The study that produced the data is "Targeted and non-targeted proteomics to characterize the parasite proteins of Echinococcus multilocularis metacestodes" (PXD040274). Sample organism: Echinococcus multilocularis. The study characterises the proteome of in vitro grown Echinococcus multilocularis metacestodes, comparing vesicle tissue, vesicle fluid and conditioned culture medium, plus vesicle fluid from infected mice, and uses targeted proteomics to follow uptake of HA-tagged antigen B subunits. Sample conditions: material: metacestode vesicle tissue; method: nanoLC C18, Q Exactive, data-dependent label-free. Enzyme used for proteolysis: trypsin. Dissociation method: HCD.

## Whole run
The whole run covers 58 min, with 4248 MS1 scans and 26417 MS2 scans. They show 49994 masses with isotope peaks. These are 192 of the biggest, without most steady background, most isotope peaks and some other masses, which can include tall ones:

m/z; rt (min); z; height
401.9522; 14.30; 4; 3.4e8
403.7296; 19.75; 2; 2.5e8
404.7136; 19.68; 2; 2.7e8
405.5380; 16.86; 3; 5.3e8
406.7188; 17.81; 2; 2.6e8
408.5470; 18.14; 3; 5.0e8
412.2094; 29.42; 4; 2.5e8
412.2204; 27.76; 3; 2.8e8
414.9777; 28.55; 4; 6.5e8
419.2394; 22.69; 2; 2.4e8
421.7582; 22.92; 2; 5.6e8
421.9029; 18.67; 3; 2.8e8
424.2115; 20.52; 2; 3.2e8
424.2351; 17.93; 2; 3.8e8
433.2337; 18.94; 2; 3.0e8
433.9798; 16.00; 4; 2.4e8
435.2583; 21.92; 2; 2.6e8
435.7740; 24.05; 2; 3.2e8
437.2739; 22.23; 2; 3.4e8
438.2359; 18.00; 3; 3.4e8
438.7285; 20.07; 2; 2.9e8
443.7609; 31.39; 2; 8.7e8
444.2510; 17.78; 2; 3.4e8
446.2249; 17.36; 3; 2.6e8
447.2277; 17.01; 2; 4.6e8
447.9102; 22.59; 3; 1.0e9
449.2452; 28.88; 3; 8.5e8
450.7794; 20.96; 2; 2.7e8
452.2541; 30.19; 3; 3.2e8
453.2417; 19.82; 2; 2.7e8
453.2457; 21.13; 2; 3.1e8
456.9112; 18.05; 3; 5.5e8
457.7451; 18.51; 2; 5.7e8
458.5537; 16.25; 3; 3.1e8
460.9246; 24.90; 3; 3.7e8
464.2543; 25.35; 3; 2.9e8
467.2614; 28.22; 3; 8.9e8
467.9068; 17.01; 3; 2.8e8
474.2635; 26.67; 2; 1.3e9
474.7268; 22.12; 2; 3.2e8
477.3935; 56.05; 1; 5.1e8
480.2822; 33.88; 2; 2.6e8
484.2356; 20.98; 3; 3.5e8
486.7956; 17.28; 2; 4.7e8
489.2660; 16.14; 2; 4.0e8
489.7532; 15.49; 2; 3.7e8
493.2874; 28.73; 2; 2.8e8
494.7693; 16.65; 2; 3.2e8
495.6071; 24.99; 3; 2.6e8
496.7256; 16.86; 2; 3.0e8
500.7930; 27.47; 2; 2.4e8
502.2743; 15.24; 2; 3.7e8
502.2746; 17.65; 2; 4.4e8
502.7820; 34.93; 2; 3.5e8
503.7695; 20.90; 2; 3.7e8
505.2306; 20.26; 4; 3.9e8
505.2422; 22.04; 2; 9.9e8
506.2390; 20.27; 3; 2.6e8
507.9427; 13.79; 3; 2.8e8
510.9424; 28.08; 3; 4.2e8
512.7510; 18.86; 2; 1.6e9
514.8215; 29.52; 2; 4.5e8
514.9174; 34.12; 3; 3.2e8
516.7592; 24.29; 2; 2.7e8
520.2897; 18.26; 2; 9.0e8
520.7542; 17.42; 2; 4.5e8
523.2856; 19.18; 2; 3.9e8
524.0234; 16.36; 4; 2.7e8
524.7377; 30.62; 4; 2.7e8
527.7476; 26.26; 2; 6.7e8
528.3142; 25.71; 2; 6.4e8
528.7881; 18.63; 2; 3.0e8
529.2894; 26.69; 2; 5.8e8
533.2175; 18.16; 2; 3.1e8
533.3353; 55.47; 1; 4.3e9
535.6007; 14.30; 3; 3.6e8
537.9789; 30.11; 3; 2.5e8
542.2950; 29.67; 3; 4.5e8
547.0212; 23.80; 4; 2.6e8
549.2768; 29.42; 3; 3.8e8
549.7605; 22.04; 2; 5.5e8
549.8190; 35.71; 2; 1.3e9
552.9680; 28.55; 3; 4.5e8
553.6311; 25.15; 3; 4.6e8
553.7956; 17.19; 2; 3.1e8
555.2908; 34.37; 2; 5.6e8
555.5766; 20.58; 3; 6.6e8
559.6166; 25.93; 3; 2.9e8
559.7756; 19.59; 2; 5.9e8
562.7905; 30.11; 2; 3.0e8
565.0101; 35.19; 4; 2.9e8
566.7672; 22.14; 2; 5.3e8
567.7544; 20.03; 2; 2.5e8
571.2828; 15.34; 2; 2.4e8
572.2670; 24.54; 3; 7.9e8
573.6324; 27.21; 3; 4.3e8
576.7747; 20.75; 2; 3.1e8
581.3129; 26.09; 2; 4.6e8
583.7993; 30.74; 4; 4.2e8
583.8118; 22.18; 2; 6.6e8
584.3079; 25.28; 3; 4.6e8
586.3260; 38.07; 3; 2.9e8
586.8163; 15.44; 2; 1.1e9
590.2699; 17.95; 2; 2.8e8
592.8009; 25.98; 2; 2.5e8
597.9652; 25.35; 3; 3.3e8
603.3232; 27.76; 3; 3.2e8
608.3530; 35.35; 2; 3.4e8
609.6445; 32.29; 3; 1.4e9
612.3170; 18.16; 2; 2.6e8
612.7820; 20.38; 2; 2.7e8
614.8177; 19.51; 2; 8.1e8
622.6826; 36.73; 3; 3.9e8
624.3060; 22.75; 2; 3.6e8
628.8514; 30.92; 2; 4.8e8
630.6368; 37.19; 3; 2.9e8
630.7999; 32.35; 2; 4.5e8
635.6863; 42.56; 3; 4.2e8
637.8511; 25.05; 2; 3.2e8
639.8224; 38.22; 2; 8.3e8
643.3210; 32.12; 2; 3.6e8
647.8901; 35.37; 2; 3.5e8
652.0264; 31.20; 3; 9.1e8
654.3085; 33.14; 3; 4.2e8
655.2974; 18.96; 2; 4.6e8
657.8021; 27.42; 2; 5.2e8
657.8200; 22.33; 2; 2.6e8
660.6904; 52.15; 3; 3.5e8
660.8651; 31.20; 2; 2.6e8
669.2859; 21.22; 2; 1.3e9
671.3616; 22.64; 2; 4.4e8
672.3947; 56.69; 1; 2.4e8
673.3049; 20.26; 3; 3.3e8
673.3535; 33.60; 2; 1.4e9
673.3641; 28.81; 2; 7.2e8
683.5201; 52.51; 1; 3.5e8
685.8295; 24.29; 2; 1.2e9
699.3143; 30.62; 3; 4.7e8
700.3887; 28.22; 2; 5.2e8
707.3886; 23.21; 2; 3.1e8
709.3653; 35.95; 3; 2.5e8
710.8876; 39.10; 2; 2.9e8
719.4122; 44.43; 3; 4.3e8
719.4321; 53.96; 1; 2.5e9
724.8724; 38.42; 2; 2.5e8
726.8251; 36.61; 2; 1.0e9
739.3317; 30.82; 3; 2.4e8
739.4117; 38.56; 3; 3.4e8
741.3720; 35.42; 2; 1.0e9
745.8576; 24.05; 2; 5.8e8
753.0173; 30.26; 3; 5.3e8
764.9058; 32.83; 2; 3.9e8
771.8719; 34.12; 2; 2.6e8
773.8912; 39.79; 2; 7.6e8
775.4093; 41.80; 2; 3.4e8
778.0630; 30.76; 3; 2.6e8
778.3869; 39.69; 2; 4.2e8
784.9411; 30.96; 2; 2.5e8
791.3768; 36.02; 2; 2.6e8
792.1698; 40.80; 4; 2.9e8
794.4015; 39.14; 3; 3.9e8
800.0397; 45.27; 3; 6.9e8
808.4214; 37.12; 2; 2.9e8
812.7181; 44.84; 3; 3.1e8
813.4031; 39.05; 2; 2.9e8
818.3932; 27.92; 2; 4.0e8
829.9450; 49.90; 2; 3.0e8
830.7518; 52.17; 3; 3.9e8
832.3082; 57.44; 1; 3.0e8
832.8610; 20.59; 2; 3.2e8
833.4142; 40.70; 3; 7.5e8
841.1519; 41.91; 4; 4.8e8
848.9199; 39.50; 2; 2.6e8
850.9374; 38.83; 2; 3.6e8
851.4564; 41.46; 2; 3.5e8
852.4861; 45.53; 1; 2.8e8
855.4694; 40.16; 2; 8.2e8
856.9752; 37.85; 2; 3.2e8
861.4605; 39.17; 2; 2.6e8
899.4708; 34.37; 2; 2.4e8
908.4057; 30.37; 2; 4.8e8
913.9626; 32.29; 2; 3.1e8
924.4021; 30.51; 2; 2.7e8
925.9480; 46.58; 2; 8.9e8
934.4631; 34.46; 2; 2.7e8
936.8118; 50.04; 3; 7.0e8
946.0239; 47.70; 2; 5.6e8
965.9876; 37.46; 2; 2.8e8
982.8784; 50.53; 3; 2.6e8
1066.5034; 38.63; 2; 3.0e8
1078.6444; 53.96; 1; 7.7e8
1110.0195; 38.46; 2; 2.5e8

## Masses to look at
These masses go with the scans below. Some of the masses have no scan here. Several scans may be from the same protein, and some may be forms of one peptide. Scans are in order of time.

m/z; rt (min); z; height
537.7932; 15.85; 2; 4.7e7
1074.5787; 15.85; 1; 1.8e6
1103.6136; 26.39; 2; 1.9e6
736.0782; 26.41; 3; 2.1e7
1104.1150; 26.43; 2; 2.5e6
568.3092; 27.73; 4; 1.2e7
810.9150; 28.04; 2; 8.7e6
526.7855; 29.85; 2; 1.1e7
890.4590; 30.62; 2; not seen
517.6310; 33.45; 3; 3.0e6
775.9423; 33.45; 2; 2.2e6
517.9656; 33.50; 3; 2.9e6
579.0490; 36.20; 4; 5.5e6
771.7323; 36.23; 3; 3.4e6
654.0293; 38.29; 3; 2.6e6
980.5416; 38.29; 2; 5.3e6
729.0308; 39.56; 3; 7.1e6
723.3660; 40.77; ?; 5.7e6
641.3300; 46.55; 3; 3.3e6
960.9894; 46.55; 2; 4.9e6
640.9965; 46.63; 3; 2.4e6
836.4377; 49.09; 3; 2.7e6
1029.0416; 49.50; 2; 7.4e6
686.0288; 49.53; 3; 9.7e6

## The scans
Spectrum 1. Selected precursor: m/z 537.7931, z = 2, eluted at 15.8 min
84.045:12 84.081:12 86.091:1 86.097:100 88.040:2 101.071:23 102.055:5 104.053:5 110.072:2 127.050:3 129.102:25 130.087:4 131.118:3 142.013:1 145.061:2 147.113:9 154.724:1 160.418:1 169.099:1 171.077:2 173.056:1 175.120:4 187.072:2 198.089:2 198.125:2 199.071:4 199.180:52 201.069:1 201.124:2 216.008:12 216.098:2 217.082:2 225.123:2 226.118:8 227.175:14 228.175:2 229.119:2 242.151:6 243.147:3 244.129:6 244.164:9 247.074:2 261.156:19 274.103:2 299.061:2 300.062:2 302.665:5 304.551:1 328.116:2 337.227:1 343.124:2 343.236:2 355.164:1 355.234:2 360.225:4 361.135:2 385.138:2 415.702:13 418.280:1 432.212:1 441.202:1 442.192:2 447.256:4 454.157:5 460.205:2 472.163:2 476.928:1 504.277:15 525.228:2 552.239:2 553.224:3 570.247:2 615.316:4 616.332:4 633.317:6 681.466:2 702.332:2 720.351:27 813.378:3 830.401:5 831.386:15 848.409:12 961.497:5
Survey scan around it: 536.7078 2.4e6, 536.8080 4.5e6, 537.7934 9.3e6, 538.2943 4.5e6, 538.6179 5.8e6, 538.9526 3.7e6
Top hit: ILQSEGSVNK
How sure: high
From: Dihydrolipoamide acetyltransferase component of pyruvate dehydrogenase complex (A0A068Y5U3)
Fragment ions: 147.113 = y1, 261.156 = y2, 360.225 = y3, 447.256 = y4, 504.277 = y5, 633.317 = y6, 720.351 = y7, 848.409 = y8, 961.497 = y9, 227.175 = b2, 355.234 = b3, 129.102 = y1-H2O, 130.087 = y1-NH3, 243.147 = y2-H2O, 244.129 = y2-NH3, 615.316 = y6-H2O, 830.401 = y8-H2O, 831.386 = y8-NH3, 415.702 = y8-H2O 2+, 337.227 = b3-H2O, 199.180 = a2, 127.050 = int GS-H2O, 145.061 = int GS, 187.072 = int EG, 198.089 = int QS-H2O, 199.071 = int SE-H2O, 216.098 = int QS, 217.082 = int SE, 242.151 = int LQ, 274.103 = int SEG, 361.135 = int SEGS, 84.045 = imm. E-H2O, 84.081 = imm. K-NH3, 86.097 = imm. L/I, 101.071 = imm. Q, 102.055 = imm. E

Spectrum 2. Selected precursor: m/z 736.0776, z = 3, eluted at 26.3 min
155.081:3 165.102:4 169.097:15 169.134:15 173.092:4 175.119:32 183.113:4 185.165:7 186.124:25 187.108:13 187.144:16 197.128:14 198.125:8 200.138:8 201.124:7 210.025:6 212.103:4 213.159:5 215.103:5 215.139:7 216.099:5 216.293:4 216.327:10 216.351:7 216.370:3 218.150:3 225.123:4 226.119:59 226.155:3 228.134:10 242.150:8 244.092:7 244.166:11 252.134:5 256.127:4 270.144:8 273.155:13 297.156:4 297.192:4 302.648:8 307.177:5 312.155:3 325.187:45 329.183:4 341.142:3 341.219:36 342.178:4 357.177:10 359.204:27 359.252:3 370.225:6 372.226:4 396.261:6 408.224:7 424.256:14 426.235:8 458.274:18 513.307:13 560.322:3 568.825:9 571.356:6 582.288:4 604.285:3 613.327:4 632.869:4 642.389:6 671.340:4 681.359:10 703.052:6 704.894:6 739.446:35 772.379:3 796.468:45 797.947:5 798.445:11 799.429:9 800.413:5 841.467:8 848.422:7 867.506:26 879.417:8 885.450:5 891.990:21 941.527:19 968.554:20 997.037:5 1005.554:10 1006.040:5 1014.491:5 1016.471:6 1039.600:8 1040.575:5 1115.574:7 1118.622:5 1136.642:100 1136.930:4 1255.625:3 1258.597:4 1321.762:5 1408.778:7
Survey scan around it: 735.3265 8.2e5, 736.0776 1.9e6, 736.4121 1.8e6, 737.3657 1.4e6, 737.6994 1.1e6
Top hit: VPQVTSSVSGKPATAGPAIVPSR
How sure: high
From: Dihydrolipoamide acetyltransferase component of pyruvate dehydrogenase complex (A0A068Y5U3)
Fragment ions: 175.119 = y1, 359.204 = y3, 458.274 = y4, 571.356 = y5, 642.389 = y6, 739.446 = y7, 370.225 = y7 2+, 796.468 = y8, 867.506 = y9, 968.554 = y10, 1039.600 = y11, 1136.642 = y12, 568.825 = y12 2+, 632.869 = y13 2+, 1321.762 = y14, 1408.778 = y15, 704.894 = y15 2+, 797.947 = y17 2+, 841.467 = y18 2+, 891.990 = y19 2+, 941.527 = y20 2+, 1005.554 = y21 2+, 703.052 = y22 3+, 197.128 = b2, 325.187 = b3, 424.256 = b4, 798.445 = b8, 342.178 = y3-NH3, 1118.622 = y12-H2O, 997.037 = y21-NH3 2+, 307.177 = b3-H2O, 681.359 = b7-H2O, 169.134 = a2, 297.192 = a3, 396.261 = a4, 155.081 = int GP, 169.097 = int PA, 173.092 = int AT, 183.113 = int VT-H2O, 185.165 = int IV-CO, 186.124 = int GK, 187.108 = int SV, 198.125 = int PQ-CO, 200.138 = int QV-CO, 201.124 = int VT, 213.159 = int IV, 226.119 = int PQ, 226.155 = int KP, 228.134 = int QV, 252.134 = int PAT-H2O, 270.144 = int PAT, 273.155 = int SGK, 297.156 = int AGPA, 329.183 = int QVT, 372.226 = int VSGK, 426.235 = int PQVT

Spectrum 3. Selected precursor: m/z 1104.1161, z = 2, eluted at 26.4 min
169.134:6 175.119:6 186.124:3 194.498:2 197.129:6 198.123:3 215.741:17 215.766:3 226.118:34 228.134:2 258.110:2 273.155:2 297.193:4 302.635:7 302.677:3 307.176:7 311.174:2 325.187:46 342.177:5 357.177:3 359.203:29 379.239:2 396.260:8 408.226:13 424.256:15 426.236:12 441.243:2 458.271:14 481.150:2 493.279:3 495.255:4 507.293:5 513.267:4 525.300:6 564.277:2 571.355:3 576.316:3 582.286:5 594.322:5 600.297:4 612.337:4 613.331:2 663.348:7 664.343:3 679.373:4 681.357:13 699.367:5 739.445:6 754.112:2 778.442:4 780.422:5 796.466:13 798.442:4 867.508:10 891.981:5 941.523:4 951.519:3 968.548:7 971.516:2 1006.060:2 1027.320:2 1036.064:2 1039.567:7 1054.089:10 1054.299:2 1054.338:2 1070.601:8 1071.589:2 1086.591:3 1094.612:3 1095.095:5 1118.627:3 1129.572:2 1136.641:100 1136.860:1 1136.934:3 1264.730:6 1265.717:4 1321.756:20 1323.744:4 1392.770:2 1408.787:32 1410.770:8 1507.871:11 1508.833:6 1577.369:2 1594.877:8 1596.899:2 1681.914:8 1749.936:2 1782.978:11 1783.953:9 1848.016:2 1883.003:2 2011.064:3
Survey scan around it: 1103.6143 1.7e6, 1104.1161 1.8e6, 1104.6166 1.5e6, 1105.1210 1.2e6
Top hit: VPQVTSSVSGKPATAGPAIVPSR with an M+1 precursor
How sure: high
From: Dihydrolipoamide acetyltransferase component of pyruvate dehydrogenase complex (A0A068Y5U3)
Fragment ions: 175.119 = y1, 359.203 = y3, 458.271 = y4, 571.355 = y5, 739.445 = y7, 796.466 = y8, 867.508 = y9, 968.548 = y10, 1136.641 = y12, 1264.730 = y13, 1321.756 = y14, 1408.787 = y15, 1507.871 = y16, 1594.877 = y17, 1681.914 = y18, 1782.978 = y19, 891.981 = y19 2+, 941.523 = y20 2+, 1054.089 = y22 2+, 197.129 = b2, 325.187 = b3, 424.256 = b4, 525.300 = b5, 612.337 = b6, 699.367 = b7, 798.442 = b8, 1070.601 = b11, 1410.770 = b15, 1848.016 = b20, 342.177 = y3-NH3, 441.243 = y4-NH3, 951.519 = y10-NH3, 1118.627 = y12-H2O, 307.176 = b3-H2O, 507.293 = b5-H2O, 594.322 = b6-H2O, 681.357 = b7-H2O, 780.422 = b8-H2O, 1392.770 = b15-H2O, 169.134 = a2, 297.193 = a3, 396.260 = a4, 1094.612 = precursor-H2O 2+, 1095.095 = precursor-NH3 2+, 186.124 = int GK, 198.123 = int PQ-CO, 226.118 = int PQ, 228.134 = int QV, 273.155 = int SGK, 426.236 = int PQVT, 495.255 = int PATAGP, 513.267 = int PQVTS, 600.297 = int PQVTSS

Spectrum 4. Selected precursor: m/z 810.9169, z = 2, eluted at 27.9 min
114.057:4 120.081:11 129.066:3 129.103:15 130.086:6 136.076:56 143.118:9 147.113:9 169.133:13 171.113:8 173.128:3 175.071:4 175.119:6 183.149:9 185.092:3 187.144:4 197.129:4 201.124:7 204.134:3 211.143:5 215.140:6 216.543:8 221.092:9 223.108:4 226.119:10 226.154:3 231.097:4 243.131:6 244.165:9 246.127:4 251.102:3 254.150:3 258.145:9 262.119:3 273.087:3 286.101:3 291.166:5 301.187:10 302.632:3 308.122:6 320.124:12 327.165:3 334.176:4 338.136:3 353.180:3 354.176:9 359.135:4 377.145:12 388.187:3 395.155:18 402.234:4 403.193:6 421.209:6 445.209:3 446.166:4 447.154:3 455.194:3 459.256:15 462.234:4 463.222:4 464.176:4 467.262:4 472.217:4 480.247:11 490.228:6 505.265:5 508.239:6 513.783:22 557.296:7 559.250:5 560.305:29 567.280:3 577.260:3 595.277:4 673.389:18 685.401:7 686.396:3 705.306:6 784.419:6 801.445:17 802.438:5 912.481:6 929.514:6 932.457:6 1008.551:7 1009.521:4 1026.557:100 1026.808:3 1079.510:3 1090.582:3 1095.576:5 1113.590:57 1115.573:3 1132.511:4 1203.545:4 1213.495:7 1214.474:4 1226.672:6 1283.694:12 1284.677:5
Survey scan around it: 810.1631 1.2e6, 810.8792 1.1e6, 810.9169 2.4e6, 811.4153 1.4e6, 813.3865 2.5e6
Top hit: SSYGLSPQQITGTGPK
How sure: high
From: Dihydrolipoamide acetyltransferase component of pyruvate dehydrogenase complex (A0A068Y5U3)
Fragment ions: 147.113 = y1, 244.165 = y2, 301.187 = y3, 402.234 = y4, 459.256 = y5, 560.305 = y6, 673.389 = y7, 801.445 = y8, 1026.557 = y10, 513.783 = y10 2+, 1113.590 = y11, 557.296 = y11 2+, 1226.672 = y12, 1283.694 = y13, 175.071 = b2, 338.136 = b3, 395.155 = b4, 508.239 = b5, 595.277 = b6, 129.103 = y1-H2O, 130.086 = y1-NH3, 226.154 = y2-H2O, 784.419 = y8-NH3, 912.481 = y9-NH3, 1008.551 = y10-H2O, 505.265 = y10-NH3 2+, 1095.576 = y11-H2O, 320.124 = b3-H2O, 377.145 = b4-H2O, 490.228 = b5-H2O, 577.260 = b6-H2O, 480.247 = a5, 567.280 = a6, 143.118 = int GL-CO, 171.113 = int GL, 173.128 = int LS-CO, 185.092 = int SP, 187.144 = int IT-CO, 197.129 = int IT-H2O, 201.124 = int LS, 215.140 = int IT, 221.092 = int YG, 223.108 = int SY-CO, 226.119 = int PQ, 251.102 = int SY, 258.145 = int GLS, 308.122 = int SYG, 334.176 = int YGL, 354.176 = int PQQ, 421.209 = int SYGL, 467.262 = int PQQI, 136.076 = imm. Y

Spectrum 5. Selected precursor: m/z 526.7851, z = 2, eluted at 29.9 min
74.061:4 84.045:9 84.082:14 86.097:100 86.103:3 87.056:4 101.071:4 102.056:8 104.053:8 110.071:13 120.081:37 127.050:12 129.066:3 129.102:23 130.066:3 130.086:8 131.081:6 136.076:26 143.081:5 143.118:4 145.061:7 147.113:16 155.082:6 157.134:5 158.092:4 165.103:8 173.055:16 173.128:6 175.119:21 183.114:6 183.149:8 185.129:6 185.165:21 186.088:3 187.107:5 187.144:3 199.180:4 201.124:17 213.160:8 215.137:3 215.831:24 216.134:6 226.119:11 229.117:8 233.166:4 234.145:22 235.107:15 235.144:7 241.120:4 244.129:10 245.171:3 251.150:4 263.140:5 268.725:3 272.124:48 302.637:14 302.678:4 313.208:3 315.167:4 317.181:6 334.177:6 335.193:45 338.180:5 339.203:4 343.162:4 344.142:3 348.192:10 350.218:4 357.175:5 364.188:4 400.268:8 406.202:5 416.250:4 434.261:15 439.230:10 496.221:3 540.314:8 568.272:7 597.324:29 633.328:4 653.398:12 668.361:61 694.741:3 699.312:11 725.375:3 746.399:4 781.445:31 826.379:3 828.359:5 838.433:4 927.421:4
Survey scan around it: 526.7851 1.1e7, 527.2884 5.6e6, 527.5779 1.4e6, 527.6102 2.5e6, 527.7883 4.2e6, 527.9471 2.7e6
Top hit: GDVLAYVTSK
How sure: high
From: Dihydrolipoamide acetyltransferase component of pyruvate dehydrogenase complex (A0A068Y5U3)
Fragment ions: 147.113 = y1, 234.145 = y2, 335.193 = y3, 434.261 = y4, 597.324 = y5, 668.361 = y6, 781.445 = y7, 173.055 = b2, 272.124 = b3, 129.102 = y1-H2O, 130.086 = y1-NH3, 216.134 = y2-H2O, 317.181 = y3-H2O, 416.250 = y4-H2O, 145.061 = a2, 244.129 = a3, 157.134 = int LA-CO, 173.128 = int VT-CO, 183.114 = int VT-H2O, 185.129 = int LA, 185.165 = int VL-CO, 201.124 = int VT, 213.160 = int VL, 235.107 = int AY, 235.144 = int YV-CO, 263.140 = int YV, 334.177 = int AYV, 348.192 = int LAY, 364.188 = int YVT, 74.061 = imm. T, 84.082 = imm. K-NH3, 86.097 = imm. L/I, 136.076 = imm. Y
Probably mixed in: SGKGPIIVEMETYR (3+, m/z 527.27): 175.119 = y1, 338.180 = y2, 439.230 = y3, 540.314 = b6, 568.272 = y4, 653.398 = b7, 699.312 = y5, 828.359 = y6, 927.421 = y7

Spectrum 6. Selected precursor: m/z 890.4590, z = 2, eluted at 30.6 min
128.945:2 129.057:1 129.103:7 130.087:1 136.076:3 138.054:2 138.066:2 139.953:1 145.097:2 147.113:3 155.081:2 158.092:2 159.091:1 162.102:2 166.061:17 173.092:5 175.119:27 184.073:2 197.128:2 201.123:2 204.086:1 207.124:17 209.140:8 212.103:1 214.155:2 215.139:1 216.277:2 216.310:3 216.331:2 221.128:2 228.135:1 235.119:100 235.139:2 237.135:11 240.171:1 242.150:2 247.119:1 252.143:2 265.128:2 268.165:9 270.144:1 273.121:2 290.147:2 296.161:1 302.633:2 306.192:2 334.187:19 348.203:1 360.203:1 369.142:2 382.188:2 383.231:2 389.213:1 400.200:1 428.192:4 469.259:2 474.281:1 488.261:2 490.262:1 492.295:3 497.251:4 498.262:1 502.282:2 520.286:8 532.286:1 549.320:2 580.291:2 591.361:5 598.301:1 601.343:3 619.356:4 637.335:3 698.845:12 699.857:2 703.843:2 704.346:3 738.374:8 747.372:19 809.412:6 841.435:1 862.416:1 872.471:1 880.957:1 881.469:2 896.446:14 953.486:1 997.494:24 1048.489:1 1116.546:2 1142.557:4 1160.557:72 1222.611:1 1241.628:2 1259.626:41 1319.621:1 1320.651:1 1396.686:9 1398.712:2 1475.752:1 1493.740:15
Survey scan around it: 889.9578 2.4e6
Top hit: ATIPHVYTSATFTVDR with an M+1 precursor
How sure: high
From: Dihydrolipoamide acetyltransferase component of pyruvate dehydrogenase complex (A0A068Y5U3)
Fragment ions: 175.119 = y1, 290.147 = y2, 389.213 = y3, 490.262 = y4, 637.335 = y5, 738.374 = y6, 809.412 = y7, 896.446 = y8, 997.494 = y9, 1160.557 = y10, 1259.626 = y11, 1396.686 = y12, 698.845 = y12 2+, 1493.740 = y13, 747.372 = y13 2+, 173.092 = b2, 383.231 = b4, 520.286 = b5, 619.356 = b6, 158.092 = y1-NH3, 273.121 = y2-NH3, 1142.557 = y10-H2O, 1241.628 = y11-H2O, 155.081 = b2-H2O, 268.165 = b3-H2O, 502.282 = b5-H2O, 601.343 = b6-H2O, 145.097 = a2, 492.295 = a5, 591.361 = a6, 880.957 = precursor-H2O 2+, 197.128 = int TI-H2O, 201.123 = int TV, 207.124 = int PH-CO, 209.140 = int HV-CO, 215.139 = int TI, 235.119 = int PH, 237.135 = int HV, 334.187 = int PHV, 348.203 = int IPH, 400.200 = int HVY, 497.251 = int PHVY, 598.301 = int PHVYT, 136.076 = imm. Y

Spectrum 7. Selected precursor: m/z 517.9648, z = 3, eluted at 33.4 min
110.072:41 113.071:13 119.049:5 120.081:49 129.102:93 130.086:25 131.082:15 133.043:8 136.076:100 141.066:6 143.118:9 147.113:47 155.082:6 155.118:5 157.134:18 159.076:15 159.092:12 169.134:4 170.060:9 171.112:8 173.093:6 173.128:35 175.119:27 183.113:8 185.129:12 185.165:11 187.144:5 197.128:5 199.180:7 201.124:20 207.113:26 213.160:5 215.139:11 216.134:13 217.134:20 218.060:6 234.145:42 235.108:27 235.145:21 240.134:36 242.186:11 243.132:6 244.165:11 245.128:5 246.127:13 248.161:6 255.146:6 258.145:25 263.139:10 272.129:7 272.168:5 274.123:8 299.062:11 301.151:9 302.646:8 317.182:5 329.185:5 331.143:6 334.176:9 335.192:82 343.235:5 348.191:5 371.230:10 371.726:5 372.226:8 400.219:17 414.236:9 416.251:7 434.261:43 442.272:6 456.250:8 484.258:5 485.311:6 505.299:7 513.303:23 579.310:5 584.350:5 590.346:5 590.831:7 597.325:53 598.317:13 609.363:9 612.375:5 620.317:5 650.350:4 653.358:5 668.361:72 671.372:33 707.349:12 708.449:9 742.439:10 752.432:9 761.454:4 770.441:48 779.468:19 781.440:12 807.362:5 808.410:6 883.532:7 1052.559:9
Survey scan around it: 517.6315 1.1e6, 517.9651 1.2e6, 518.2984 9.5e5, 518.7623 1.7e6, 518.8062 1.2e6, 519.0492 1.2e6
Top hit: GTVLKGDVLAYVTSK with an M+1 precursor
How sure: high
From: Dihydrolipoamide acetyltransferase component of pyruvate dehydrogenase complex (A0A068Y5U3)
Fragment ions: 147.113 = y1, 234.145 = y2, 335.192 = y3, 434.261 = y4, 597.325 = y5, 668.361 = y6, 781.440 = y7, 1052.559 = y10, 590.831 = y11 2+, 159.076 = b2, 258.145 = b3, 371.230 = b4, 671.372 = b7, 770.441 = b8, 883.532 = b9, 129.102 = y1-H2O, 130.086 = y1-NH3, 216.134 = y2-H2O, 317.182 = y3-H2O, 416.251 = y4-H2O, 579.310 = y5-H2O, 650.350 = y6-H2O, 141.066 = b2-H2O, 240.134 = b3-H2O, 653.358 = b7-H2O, 752.432 = b8-H2O, 131.082 = a2, 343.235 = a4, 157.134 = int LA-CO, 173.128 = int TV-CO, 183.113 = int TV-H2O, 185.129 = int LA, 185.165 = int VL-CO, 201.124 = int TV, 207.113 = int AY-CO, 213.160 = int VL, 235.108 = int AY, 235.145 = int YV-CO, 242.186 = int LK, 263.139 = int YV, 301.151 = int KGD, 334.176 = int AYV, 348.191 = int LAY, 400.219 = int KGDV, 414.236 = int LKGD, 136.076 = imm. Y

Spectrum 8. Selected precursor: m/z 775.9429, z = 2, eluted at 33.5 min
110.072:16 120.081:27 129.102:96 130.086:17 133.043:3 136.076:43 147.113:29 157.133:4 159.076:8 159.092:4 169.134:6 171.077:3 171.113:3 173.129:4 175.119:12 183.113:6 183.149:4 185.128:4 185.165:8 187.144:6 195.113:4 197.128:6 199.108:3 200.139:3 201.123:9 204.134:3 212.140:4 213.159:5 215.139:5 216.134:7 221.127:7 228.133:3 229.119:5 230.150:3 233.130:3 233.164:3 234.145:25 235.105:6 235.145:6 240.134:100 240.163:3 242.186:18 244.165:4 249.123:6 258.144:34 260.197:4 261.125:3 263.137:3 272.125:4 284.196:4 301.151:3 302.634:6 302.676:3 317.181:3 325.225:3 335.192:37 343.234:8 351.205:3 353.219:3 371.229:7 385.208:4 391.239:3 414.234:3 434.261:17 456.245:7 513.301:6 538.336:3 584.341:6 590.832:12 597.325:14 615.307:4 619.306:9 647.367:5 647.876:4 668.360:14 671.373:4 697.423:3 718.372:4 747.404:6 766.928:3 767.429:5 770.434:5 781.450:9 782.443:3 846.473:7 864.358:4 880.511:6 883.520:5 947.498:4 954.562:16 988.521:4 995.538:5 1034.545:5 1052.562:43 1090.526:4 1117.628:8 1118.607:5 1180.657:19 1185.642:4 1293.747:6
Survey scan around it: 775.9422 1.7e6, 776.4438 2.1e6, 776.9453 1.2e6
Compared with scan 5, the neutral mass is about 498.32 Da heavier. Recurring here: that scan's y1, y2, y3, y4, y5, y6 and y7. Moved by the same mass: scan 5's b2 to 671.373 (b7 here), b3 to 770.434 (b8 here).
Top hit: GTVLKGDVLAYVTSK
How sure: high
From: Dihydrolipoamide acetyltransferase component of pyruvate dehydrogenase complex (A0A068Y5U3)
Fragment ions: 147.113 = y1, 234.145 = y2, 335.192 = y3, 434.261 = y4, 597.325 = y5, 668.360 = y6, 781.450 = y7, 880.511 = y8, 995.538 = y9, 1052.562 = y10, 1180.657 = y11, 590.832 = y11 2+, 1293.747 = y12, 159.076 = b2, 258.144 = b3, 371.229 = b4, 671.373 = b7, 770.434 = b8, 883.520 = b9, 954.562 = b10, 1117.628 = b11, 129.102 = y1-H2O, 130.086 = y1-NH3, 216.134 = y2-H2O, 317.181 = y3-H2O, 1034.545 = y10-H2O, 240.134 = b3-H2O, 353.219 = b4-H2O, 538.336 = b6-H2O, 230.150 = a3, 343.234 = a4, 767.429 = precursor-NH3 2+, 157.133 = int LA-CO, 173.129 = int TV-CO, 183.113 = int TV-H2O, 185.128 = int LA, 185.165 = int VL-CO, 201.123 = int TV, 213.159 = int VL, 235.145 = int YV-CO, 242.186 = int LK, 263.137 = int YV, 272.125 = int GDV, 284.196 = int VLA, 301.151 = int KGD, 385.208 = int GDVL, 414.234 = int LKGD, 136.076 = imm. Y

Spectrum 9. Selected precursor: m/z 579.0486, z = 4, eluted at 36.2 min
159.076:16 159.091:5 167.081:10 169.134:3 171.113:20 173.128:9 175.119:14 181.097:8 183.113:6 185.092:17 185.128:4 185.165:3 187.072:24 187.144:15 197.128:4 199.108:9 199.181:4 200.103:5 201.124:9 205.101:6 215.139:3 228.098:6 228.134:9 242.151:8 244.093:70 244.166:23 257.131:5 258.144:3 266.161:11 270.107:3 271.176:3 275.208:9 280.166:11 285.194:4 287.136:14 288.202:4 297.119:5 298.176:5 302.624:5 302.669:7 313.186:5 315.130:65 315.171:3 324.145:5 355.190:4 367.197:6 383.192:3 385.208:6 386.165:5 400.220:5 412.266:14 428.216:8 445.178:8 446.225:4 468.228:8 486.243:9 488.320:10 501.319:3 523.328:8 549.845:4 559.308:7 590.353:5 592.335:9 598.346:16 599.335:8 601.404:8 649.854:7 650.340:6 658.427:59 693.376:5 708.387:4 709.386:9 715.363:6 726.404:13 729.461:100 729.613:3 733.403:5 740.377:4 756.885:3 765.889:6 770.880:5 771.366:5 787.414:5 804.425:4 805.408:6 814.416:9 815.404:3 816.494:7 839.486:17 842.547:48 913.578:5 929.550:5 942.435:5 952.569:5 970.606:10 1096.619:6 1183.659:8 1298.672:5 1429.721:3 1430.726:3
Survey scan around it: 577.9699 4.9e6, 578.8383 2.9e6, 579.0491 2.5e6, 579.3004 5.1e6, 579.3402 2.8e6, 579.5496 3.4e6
Top hit: IGMPSLSPTMDSGSIIQWHKK
How sure: high
From: Dihydrolipoamide acetyltransferase component of pyruvate dehydrogenase complex (A0A068Y5U3)
Fragment ions: 275.208 = y2, 412.266 = y3, 598.346 = y4, 726.404 = y5, 839.486 = y6, 952.569 = y7, 1096.619 = y9, 1183.659 = y10, 592.335 = y10 2+, 1298.672 = y11, 649.854 = y11 2+, 1429.721 = y12, 715.363 = y12 2+, 765.889 = y13 2+, 814.416 = y14 2+, 171.113 = b2, 486.243 = b5, 709.386 = y5-NH3, 355.190 = y5-NH3 2+, 756.885 = y13-H2O 2+, 805.408 = y14-H2O 2+, 468.228 = b5-H2O, 159.091 = imm. W, 1430.726 = y12 M+1
Probably mixed in: FKEISQAFEVLSDPK (3+, m/z 579.97): 244.166 = y2, 446.225 = y4, 559.308 = y5, 787.414 = y7, 804.425 = b7

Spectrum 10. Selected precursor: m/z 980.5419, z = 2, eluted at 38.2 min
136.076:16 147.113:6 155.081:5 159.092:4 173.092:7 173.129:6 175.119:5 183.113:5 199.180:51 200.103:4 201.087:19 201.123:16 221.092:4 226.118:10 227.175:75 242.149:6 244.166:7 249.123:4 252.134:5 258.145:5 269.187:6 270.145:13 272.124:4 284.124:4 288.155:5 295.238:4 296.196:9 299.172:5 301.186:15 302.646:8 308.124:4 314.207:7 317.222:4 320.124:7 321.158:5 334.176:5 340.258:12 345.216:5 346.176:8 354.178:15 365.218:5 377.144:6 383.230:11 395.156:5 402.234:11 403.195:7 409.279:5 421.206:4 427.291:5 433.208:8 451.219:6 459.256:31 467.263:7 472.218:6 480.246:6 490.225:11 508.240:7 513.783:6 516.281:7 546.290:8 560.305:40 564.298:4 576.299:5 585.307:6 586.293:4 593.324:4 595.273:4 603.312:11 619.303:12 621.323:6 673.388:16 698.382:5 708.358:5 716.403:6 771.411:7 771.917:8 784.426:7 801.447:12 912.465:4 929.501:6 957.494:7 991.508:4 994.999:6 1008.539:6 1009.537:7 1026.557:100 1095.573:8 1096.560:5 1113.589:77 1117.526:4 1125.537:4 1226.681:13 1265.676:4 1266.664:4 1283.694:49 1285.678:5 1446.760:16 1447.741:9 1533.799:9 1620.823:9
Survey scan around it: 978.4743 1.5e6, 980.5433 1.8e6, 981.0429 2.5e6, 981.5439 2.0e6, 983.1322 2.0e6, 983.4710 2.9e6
Relative to scan 4, the neutral mass is about 339.25 Da heavier. Shared peaks include that scan's y6, y7, y8, y10, y10 2+, y11, y12 and y13.
Top hit: LLLSSYGLSPQQITGTGPK
How sure: high
From: Dihydrolipoamide acetyltransferase component of pyruvate dehydrogenase complex (A0A068Y5U3)
Fragment ions: 147.113 = y1, 244.166 = y2, 301.186 = y3, 402.234 = y4, 459.256 = y5, 560.305 = y6, 673.388 = y7, 801.447 = y8, 929.501 = y9, 1026.557 = y10, 513.783 = y10 2+, 1113.589 = y11, 1226.681 = y12, 1283.694 = y13, 1446.760 = y14, 1533.799 = y15, 1620.823 = y16, 227.175 = b2, 340.258 = b3, 427.291 = b4, 784.426 = y8-NH3, 1008.539 = y10-H2O, 1009.537 = y10-NH3, 1095.573 = y11-H2O, 1096.560 = y11-NH3, 1265.676 = y13-H2O, 1266.664 = y13-NH3, 409.279 = b4-H2O, 716.403 = b7-H2O, 199.180 = a2, 155.081 = int GP, 173.129 = int LS-CO, 183.113 = int LS-H2O, 201.123 = int LS, 221.092 = int YG, 226.118 = int PQ, 242.149 = int QI, 258.145 = int GLS, 270.145 = int LSS-H2O, 288.155 = int LSS, 296.196 = int LLS-H2O, 308.124 = int SYG, 314.207 = int LLS, 334.176 = int YGL, 354.178 = int PQQ, 395.156 = int SSYG, 421.206 = int SYGL, 451.219 = int LSSY, 467.263 = int PQQI, 136.076 = imm. Y

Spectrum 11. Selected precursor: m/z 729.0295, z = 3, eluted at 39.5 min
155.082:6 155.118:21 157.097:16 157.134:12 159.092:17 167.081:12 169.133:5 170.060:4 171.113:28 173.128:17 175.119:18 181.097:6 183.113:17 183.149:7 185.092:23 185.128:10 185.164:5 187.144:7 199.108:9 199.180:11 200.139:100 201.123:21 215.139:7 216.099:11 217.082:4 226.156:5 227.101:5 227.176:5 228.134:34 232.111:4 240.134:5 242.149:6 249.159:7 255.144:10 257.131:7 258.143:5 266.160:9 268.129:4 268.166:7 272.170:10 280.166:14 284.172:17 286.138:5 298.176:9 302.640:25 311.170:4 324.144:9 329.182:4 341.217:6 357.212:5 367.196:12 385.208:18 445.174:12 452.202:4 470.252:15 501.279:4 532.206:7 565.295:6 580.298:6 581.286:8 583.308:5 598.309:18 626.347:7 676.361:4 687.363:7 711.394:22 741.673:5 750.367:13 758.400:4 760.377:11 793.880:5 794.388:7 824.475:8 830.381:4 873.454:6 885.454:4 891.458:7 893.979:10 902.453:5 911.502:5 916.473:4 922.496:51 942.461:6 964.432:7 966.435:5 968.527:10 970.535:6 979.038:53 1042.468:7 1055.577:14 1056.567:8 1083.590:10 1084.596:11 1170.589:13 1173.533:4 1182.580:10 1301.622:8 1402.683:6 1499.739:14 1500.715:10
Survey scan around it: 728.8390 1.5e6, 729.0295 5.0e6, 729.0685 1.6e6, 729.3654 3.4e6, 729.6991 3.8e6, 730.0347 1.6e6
Against scan 9, this peptide measures about 128.10 Da lighter. Recurring here: scan 9's b2. Shifted by that mass: scan 9's y3 to 284.172 (y2 here), y4 to 470.252 (y3 here), y5 to 598.309 (y4 here), y6 to 711.394 (y5 here), y7 to 824.475 (y6 here).
Top hit: IGMPSLSPTMDSGSIIQWHK
How sure: high
From: Dihydrolipoamide acetyltransferase component of pyruvate dehydrogenase complex (A0A068Y5U3)
Fragment ions: 284.172 = y2, 470.252 = y3, 598.309 = y4, 711.394 = y5, 824.475 = y6, 911.502 = y7, 968.527 = y8, 1055.577 = y9, 1170.589 = y10, 1301.622 = y11, 1402.683 = y12, 1499.739 = y13, 750.367 = y13 2+, 793.880 = y14 2+, 942.461 = y17 2+, 171.113 = b2, 266.160 = y2-H2O, 580.298 = y4-H2O, 581.286 = y4-NH3, 240.134 = int GSI-H2O, 258.143 = int GSI, 268.129 = int SPT-H2O, 280.166 = int PSL-H2O, 286.138 = int SPT, 298.176 = int PSL, 385.208 = int PSLS, 445.174 = int PTMD, 452.202 = int QWH, 532.206 = int PTMDS, 583.308 = int PSLSPT, 159.092 = imm. W, 794.388 = y14 2+ M+1

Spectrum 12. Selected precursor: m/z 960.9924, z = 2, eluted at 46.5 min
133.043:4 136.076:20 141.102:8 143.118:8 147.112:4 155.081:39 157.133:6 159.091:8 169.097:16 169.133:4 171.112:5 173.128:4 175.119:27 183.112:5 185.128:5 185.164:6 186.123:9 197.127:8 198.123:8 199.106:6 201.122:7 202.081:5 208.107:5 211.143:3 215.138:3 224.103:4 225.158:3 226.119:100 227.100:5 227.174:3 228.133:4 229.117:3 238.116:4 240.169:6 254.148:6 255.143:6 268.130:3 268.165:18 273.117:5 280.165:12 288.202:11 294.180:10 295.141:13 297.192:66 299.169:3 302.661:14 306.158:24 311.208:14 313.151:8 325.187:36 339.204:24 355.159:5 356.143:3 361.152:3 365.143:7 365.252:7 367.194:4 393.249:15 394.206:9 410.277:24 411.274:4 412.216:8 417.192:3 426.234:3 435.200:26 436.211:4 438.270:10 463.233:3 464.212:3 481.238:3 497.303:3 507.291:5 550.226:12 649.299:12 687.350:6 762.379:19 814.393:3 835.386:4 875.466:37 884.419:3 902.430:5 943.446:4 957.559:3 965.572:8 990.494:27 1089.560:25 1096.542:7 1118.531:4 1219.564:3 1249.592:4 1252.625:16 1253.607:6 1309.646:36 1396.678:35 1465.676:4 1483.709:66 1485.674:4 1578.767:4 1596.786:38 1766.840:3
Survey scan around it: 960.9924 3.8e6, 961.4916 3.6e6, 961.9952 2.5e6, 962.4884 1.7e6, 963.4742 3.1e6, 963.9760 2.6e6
Top hit: GPAVLSSGYVDILVDEMR
How sure: high
From: Dihydrolipoamide acetyltransferase component of pyruvate dehydrogenase complex (A0A068Y5U3)
Fragment ions: 175.119 = y1, 306.158 = y2, 435.200 = y3, 550.226 = y4, 649.299 = y5, 762.379 = y6, 875.466 = y7, 990.494 = y8, 1089.560 = y9, 1252.625 = y10, 1309.646 = y11, 1396.678 = y12, 1483.709 = y13, 1596.786 = y14, 155.081 = b2, 226.119 = b3, 325.187 = b4, 438.270 = b5, 417.192 = y3-H2O, 208.107 = b3-H2O, 507.291 = b6-H2O, 198.123 = a3, 297.192 = a4, 410.277 = a5, 141.102 = int PA-CO, 143.118 = int AV-CO, 169.097 = int PA, 171.112 = int AV, 173.128 = int LS-CO, 183.112 = int LS-H2O, 201.122 = int LS, 227.174 = int IL, 229.117 = int DI, 268.165 = int PAV, 136.076 = imm. Y

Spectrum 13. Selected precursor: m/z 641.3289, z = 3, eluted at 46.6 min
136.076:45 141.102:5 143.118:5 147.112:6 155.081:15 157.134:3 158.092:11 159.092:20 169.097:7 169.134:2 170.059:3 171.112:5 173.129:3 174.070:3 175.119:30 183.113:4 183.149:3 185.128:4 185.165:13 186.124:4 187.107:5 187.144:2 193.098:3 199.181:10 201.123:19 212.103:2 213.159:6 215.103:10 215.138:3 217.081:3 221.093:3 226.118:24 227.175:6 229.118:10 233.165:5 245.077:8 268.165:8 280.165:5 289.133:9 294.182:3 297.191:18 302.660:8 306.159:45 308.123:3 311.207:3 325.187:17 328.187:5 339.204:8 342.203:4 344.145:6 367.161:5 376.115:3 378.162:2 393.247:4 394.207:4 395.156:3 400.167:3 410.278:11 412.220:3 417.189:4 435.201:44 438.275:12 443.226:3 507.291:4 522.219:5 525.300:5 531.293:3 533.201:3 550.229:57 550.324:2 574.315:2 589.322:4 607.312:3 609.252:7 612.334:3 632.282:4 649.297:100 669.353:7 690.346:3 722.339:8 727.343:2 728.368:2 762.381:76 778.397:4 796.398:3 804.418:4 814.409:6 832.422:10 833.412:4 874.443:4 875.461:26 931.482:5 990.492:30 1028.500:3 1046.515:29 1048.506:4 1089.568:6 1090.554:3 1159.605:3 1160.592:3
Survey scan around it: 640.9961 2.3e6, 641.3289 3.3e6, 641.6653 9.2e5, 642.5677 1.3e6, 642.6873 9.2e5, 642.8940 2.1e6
Top hit: GPAVLSSGYVDILVDEMR with an M+1 precursor
How sure: high
From: Dihydrolipoamide acetyltransferase component of pyruvate dehydrogenase complex (A0A068Y5U3)
Fragment ions: 175.119 = y1, 306.159 = y2, 435.201 = y3, 550.229 = y4, 649.297 = y5, 762.381 = y6, 875.461 = y7, 990.492 = y8, 1089.568 = y9, 155.081 = b2, 226.118 = b3, 325.187 = b4, 438.275 = b5, 525.300 = b6, 612.334 = b7, 669.353 = b8, 832.422 = b9, 931.482 = b10, 1046.515 = b11, 1159.605 = b12, 158.092 = y1-NH3, 289.133 = y2-NH3, 417.189 = y3-H2O, 533.201 = y4-NH3, 507.291 = b6-H2O, 814.409 = b9-H2O, 1028.500 = b11-H2O, 297.191 = a4, 410.278 = a5, 141.102 = int PA-CO, 143.118 = int AV-CO, 169.097 = int PA, 171.112 = int AV, 173.129 = int LS-CO, 183.113 = int LS-H2O, 185.165 = int VL-CO, 187.107 = int VD-CO, 193.098 = int GY-CO, 199.181 = int IL-CO, 201.123 = int LS, 213.159 = int VL, 215.103 = int VD, 217.081 = int DE-CO, 221.093 = int GY, 227.175 = int IL, 229.118 = int DI, 245.077 = int DE, 268.165 = int PAV, 308.123 = int SGY, 328.187 = int VDI, 342.203 = int DIL, 344.145 = int VDE, 376.115 = int DEM, 395.156 = int SSGY, 136.076 = imm. Y

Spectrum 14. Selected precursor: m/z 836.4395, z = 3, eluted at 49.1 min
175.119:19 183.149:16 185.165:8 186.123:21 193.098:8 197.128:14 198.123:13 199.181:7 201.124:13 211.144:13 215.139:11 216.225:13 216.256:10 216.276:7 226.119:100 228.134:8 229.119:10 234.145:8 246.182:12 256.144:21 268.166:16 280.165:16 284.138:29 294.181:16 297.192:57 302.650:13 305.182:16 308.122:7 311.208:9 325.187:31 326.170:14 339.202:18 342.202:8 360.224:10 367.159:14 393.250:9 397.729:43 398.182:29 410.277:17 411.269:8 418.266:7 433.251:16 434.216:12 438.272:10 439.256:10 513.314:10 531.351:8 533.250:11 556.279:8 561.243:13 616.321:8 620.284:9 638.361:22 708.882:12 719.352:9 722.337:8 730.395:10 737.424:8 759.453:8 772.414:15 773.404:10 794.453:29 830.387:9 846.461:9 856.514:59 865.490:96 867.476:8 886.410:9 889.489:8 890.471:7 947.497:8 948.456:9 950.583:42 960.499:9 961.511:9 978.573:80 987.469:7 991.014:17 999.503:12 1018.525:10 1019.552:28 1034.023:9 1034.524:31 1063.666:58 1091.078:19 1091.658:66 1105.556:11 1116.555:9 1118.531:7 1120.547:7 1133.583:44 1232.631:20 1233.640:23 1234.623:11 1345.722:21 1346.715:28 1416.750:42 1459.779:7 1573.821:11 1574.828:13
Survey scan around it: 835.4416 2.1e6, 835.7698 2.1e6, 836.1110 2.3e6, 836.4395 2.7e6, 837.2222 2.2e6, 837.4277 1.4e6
Top hit: GPAVLSSGYVDILVDEMREINVK with an M+3 precursor
How sure: medium
Alternative assignments: GPAVLSSGYVDILVDEMREIN[Deamidated]VK with an M+2 precursor - very low
From: Dihydrolipoamide acetyltransferase component of pyruvate dehydrogenase complex (A0A068Y5U3)
Fragment ions under the best match: 246.182 = y2, 360.224 = y3, 889.489 = y7, 1018.525 = y8, 1232.631 = y10, 1345.722 = y11, 1573.821 = y13, 1034.023 = y18 2+, 226.119 = b3, 325.187 = b4, 438.272 = b5, 198.123 = a3, 297.192 = a4, 410.277 = a5, 1034.524 = y18 2+ M+1, 1233.640 = y10 M+1, 1346.715 = y11 M+1, 1574.828 = y13 M+1

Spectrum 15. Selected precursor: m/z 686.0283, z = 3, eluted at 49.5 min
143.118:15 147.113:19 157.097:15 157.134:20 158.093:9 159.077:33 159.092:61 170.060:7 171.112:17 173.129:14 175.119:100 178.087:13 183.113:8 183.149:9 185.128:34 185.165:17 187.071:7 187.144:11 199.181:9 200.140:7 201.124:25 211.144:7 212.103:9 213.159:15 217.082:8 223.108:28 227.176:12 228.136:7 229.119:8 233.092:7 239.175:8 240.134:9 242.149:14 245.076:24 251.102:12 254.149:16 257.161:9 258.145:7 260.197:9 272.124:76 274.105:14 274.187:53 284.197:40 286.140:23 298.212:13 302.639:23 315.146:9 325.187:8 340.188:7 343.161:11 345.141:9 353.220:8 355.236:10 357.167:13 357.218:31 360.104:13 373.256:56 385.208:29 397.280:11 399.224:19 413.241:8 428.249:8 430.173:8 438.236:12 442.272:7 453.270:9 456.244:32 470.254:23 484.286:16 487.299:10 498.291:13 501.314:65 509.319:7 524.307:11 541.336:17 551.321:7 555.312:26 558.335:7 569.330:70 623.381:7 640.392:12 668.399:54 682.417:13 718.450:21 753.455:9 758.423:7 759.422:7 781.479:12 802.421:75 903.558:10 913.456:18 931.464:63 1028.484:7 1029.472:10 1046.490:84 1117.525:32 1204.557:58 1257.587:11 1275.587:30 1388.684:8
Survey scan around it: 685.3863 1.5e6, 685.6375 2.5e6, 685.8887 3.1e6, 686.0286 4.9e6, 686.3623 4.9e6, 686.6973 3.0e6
Top hit: VGDIIAVLASADEDWQVVR
How sure: high
From: Dihydrolipoamide acetyltransferase component of pyruvate dehydrogenase complex (A0A068Y5U3)
Fragment ions: 175.119 = y1, 274.187 = y2, 373.256 = y3, 501.314 = y4, 802.421 = y6, 931.464 = y7, 1046.490 = y8, 1117.525 = y9, 1204.557 = y10, 1275.587 = y11, 1388.684 = y12, 157.097 = b2, 272.124 = b3, 385.208 = b4, 498.291 = b5, 569.330 = b6, 668.399 = b7, 781.479 = b8, 158.093 = y1-NH3, 257.161 = y2-NH3, 484.286 = y4-NH3, 913.456 = y7-H2O, 1028.484 = y8-H2O, 1029.472 = y8-NH3, 1257.587 = y11-H2O, 551.321 = b6-H2O, 541.336 = a6, 143.118 = int AV-CO, 157.134 = int IA-CO, 159.077 = int AS, 171.112 = int AV, 185.128 = int IA, 185.165 = int VL-CO, 187.071 = int AD, 199.181 = int II-CO, 200.140 = int QV-CO, 201.124 = int DI-CO, 213.159 = int VL, 217.082 = int DE-CO, 227.176 = int II, 228.136 = int QV, 229.119 = int DI, 245.076 = int DE, 274.105 = int SAD, 284.197 = int IAV, 286.140 = int GDI, 298.212 = int IIA, 315.146 = int WQ, 345.141 = int ASAD, 355.236 = int AVLA, 360.104 = int DED, 397.280 = int IIAV, 399.224 = int GDII, 413.241 = int DIIA, 430.173 = int DWQ, 159.092 = imm. W

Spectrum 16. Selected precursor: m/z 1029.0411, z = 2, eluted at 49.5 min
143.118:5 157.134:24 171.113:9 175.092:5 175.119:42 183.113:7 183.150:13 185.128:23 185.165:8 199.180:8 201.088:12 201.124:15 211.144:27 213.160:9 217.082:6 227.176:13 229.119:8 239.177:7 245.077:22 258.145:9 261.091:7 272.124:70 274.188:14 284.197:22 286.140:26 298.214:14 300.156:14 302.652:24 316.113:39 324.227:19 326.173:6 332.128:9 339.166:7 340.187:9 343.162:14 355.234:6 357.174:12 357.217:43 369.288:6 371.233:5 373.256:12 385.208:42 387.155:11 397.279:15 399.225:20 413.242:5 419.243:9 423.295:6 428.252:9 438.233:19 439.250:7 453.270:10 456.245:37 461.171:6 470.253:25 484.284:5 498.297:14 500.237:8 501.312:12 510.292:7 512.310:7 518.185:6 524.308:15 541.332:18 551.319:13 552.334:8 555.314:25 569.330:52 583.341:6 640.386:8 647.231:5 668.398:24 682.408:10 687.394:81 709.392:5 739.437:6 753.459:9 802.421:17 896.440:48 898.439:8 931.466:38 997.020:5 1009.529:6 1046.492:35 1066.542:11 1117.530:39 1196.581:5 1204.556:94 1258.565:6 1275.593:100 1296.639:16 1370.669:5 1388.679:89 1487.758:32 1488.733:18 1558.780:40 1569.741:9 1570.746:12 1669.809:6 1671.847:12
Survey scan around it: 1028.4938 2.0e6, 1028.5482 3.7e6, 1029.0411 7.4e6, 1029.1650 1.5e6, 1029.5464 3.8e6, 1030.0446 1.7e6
Top hit: VGDIIAVLASADEDWQVVR with an M+1 precursor
How sure: high
From: Dihydrolipoamide acetyltransferase component of pyruvate dehydrogenase complex (A0A068Y5U3)
Fragment ions: 175.119 = y1, 274.188 = y2, 373.256 = y3, 501.312 = y4, 687.394 = y5, 802.421 = y6, 931.466 = y7, 1046.492 = y8, 1117.530 = y9, 1204.556 = y10, 1275.593 = y11, 1388.679 = y12, 1487.758 = y13, 1558.780 = y14, 272.124 = b3, 385.208 = b4, 498.297 = b5, 569.330 = b6, 668.398 = b7, 484.284 = y4-NH3, 1258.565 = y11-NH3, 1370.669 = y12-H2O, 551.319 = b6-H2O, 541.332 = a6, 143.118 = int AV-CO, 157.134 = int IA-CO, 171.113 = int AV, 185.128 = int IA, 185.165 = int VL-CO, 199.180 = int II-CO, 201.124 = int DI-CO, 213.160 = int VL, 217.082 = int DE-CO, 227.176 = int II, 229.119 = int DI, 245.077 = int DE, 284.197 = int IAV, 286.140 = int GDI, 298.214 = int IIA, 316.113 = int ADE, 355.234 = int AVLA, 397.279 = int IIAV, 399.225 = int GDII, 413.242 = int DIIA

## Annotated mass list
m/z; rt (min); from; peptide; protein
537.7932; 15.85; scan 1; ILQSEGSVNK; Dihydrolipoamide acetyltransferase component of pyruvate dehydrogenase complex (A0A068Y5U3)
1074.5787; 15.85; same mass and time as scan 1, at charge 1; ILQSEGSVNK; Dihydrolipoamide acetyltransferase component of pyruvate dehydrogenase complex (A0A068Y5U3)
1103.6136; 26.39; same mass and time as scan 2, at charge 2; VPQVTSSVSGKPATAGPAIVPSR; Dihydrolipoamide acetyltransferase component of pyruvate dehydrogenase complex (A0A068Y5U3)
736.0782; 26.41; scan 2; VPQVTSSVSGKPATAGPAIVPSR; Dihydrolipoamide acetyltransferase component of pyruvate dehydrogenase complex (A0A068Y5U3)
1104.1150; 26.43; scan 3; VPQVTSSVSGKPATAGPAIVPSR with an M+1 precursor; Dihydrolipoamide acetyltransferase component of pyruvate dehydrogenase complex (A0A068Y5U3)
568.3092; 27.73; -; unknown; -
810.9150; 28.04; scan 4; SSYGLSPQQITGTGPK; Dihydrolipoamide acetyltransferase component of pyruvate dehydrogenase complex (A0A068Y5U3)
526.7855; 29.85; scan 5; GDVLAYVTSK; Dihydrolipoamide acetyltransferase component of pyruvate dehydrogenase complex (A0A068Y5U3)
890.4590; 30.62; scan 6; ATIPHVYTSATFTVDR with an M+1 precursor; Dihydrolipoamide acetyltransferase component of pyruvate dehydrogenase complex (A0A068Y5U3)
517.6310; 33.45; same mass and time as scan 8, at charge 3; GTVLKGDVLAYVTSK; Dihydrolipoamide acetyltransferase component of pyruvate dehydrogenase complex (A0A068Y5U3)
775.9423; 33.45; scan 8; GTVLKGDVLAYVTSK; Dihydrolipoamide acetyltransferase component of pyruvate dehydrogenase complex (A0A068Y5U3)
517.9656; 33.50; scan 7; GTVLKGDVLAYVTSK with an M+1 precursor; Dihydrolipoamide acetyltransferase component of pyruvate dehydrogenase complex (A0A068Y5U3)
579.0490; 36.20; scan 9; IGMPSLSPTMDSGSIIQWHKK; Dihydrolipoamide acetyltransferase component of pyruvate dehydrogenase complex (A0A068Y5U3)
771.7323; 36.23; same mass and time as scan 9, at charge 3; IGMPSLSPTMDSGSIIQWHKK; Dihydrolipoamide acetyltransferase component of pyruvate dehydrogenase complex (A0A068Y5U3)
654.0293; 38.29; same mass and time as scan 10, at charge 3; LLLSSYGLSPQQITGTGPK; Dihydrolipoamide acetyltransferase component of pyruvate dehydrogenase complex (A0A068Y5U3)
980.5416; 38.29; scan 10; LLLSSYGLSPQQITGTGPK; Dihydrolipoamide acetyltransferase component of pyruvate dehydrogenase complex (A0A068Y5U3)
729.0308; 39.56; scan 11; IGMPSLSPTMDSGSIIQWHK; Dihydrolipoamide acetyltransferase component of pyruvate dehydrogenase complex (A0A068Y5U3)
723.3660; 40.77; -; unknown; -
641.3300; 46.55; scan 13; GPAVLSSGYVDILVDEMR with an M+1 precursor; Dihydrolipoamide acetyltransferase component of pyruvate dehydrogenase complex (A0A068Y5U3)
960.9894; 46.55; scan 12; GPAVLSSGYVDILVDEMR; Dihydrolipoamide acetyltransferase component of pyruvate dehydrogenase complex (A0A068Y5U3)
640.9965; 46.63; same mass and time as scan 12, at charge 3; GPAVLSSGYVDILVDEMR; Dihydrolipoamide acetyltransferase component of pyruvate dehydrogenase complex (A0A068Y5U3)
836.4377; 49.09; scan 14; GPAVLSSGYVDILVDEMREINVK with an M+3 precursor (uncertain); Dihydrolipoamide acetyltransferase component of pyruvate dehydrogenase complex (A0A068Y5U3)
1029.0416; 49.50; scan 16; VGDIIAVLASADEDWQVVR with an M+1 precursor; Dihydrolipoamide acetyltransferase component of pyruvate dehydrogenase complex (A0A068Y5U3)
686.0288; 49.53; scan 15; VGDIIAVLASADEDWQVVR; Dihydrolipoamide acetyltransferase component of pyruvate dehydrogenase complex (A0A068Y5U3)

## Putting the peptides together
- Scans 1, 2, 3, 4, 5, 6, 7, 8, 9, 10, 11, 12, 13, 14, 15 and 16: 12 peptides of Dihydrolipoamide acetyltransferase component of pyruvate dehydrogenase complex (A0A068Y5U3). These scans cover residues 47-67, 101-129, 184-217, 222-267 and 274-289 of its 501 residues.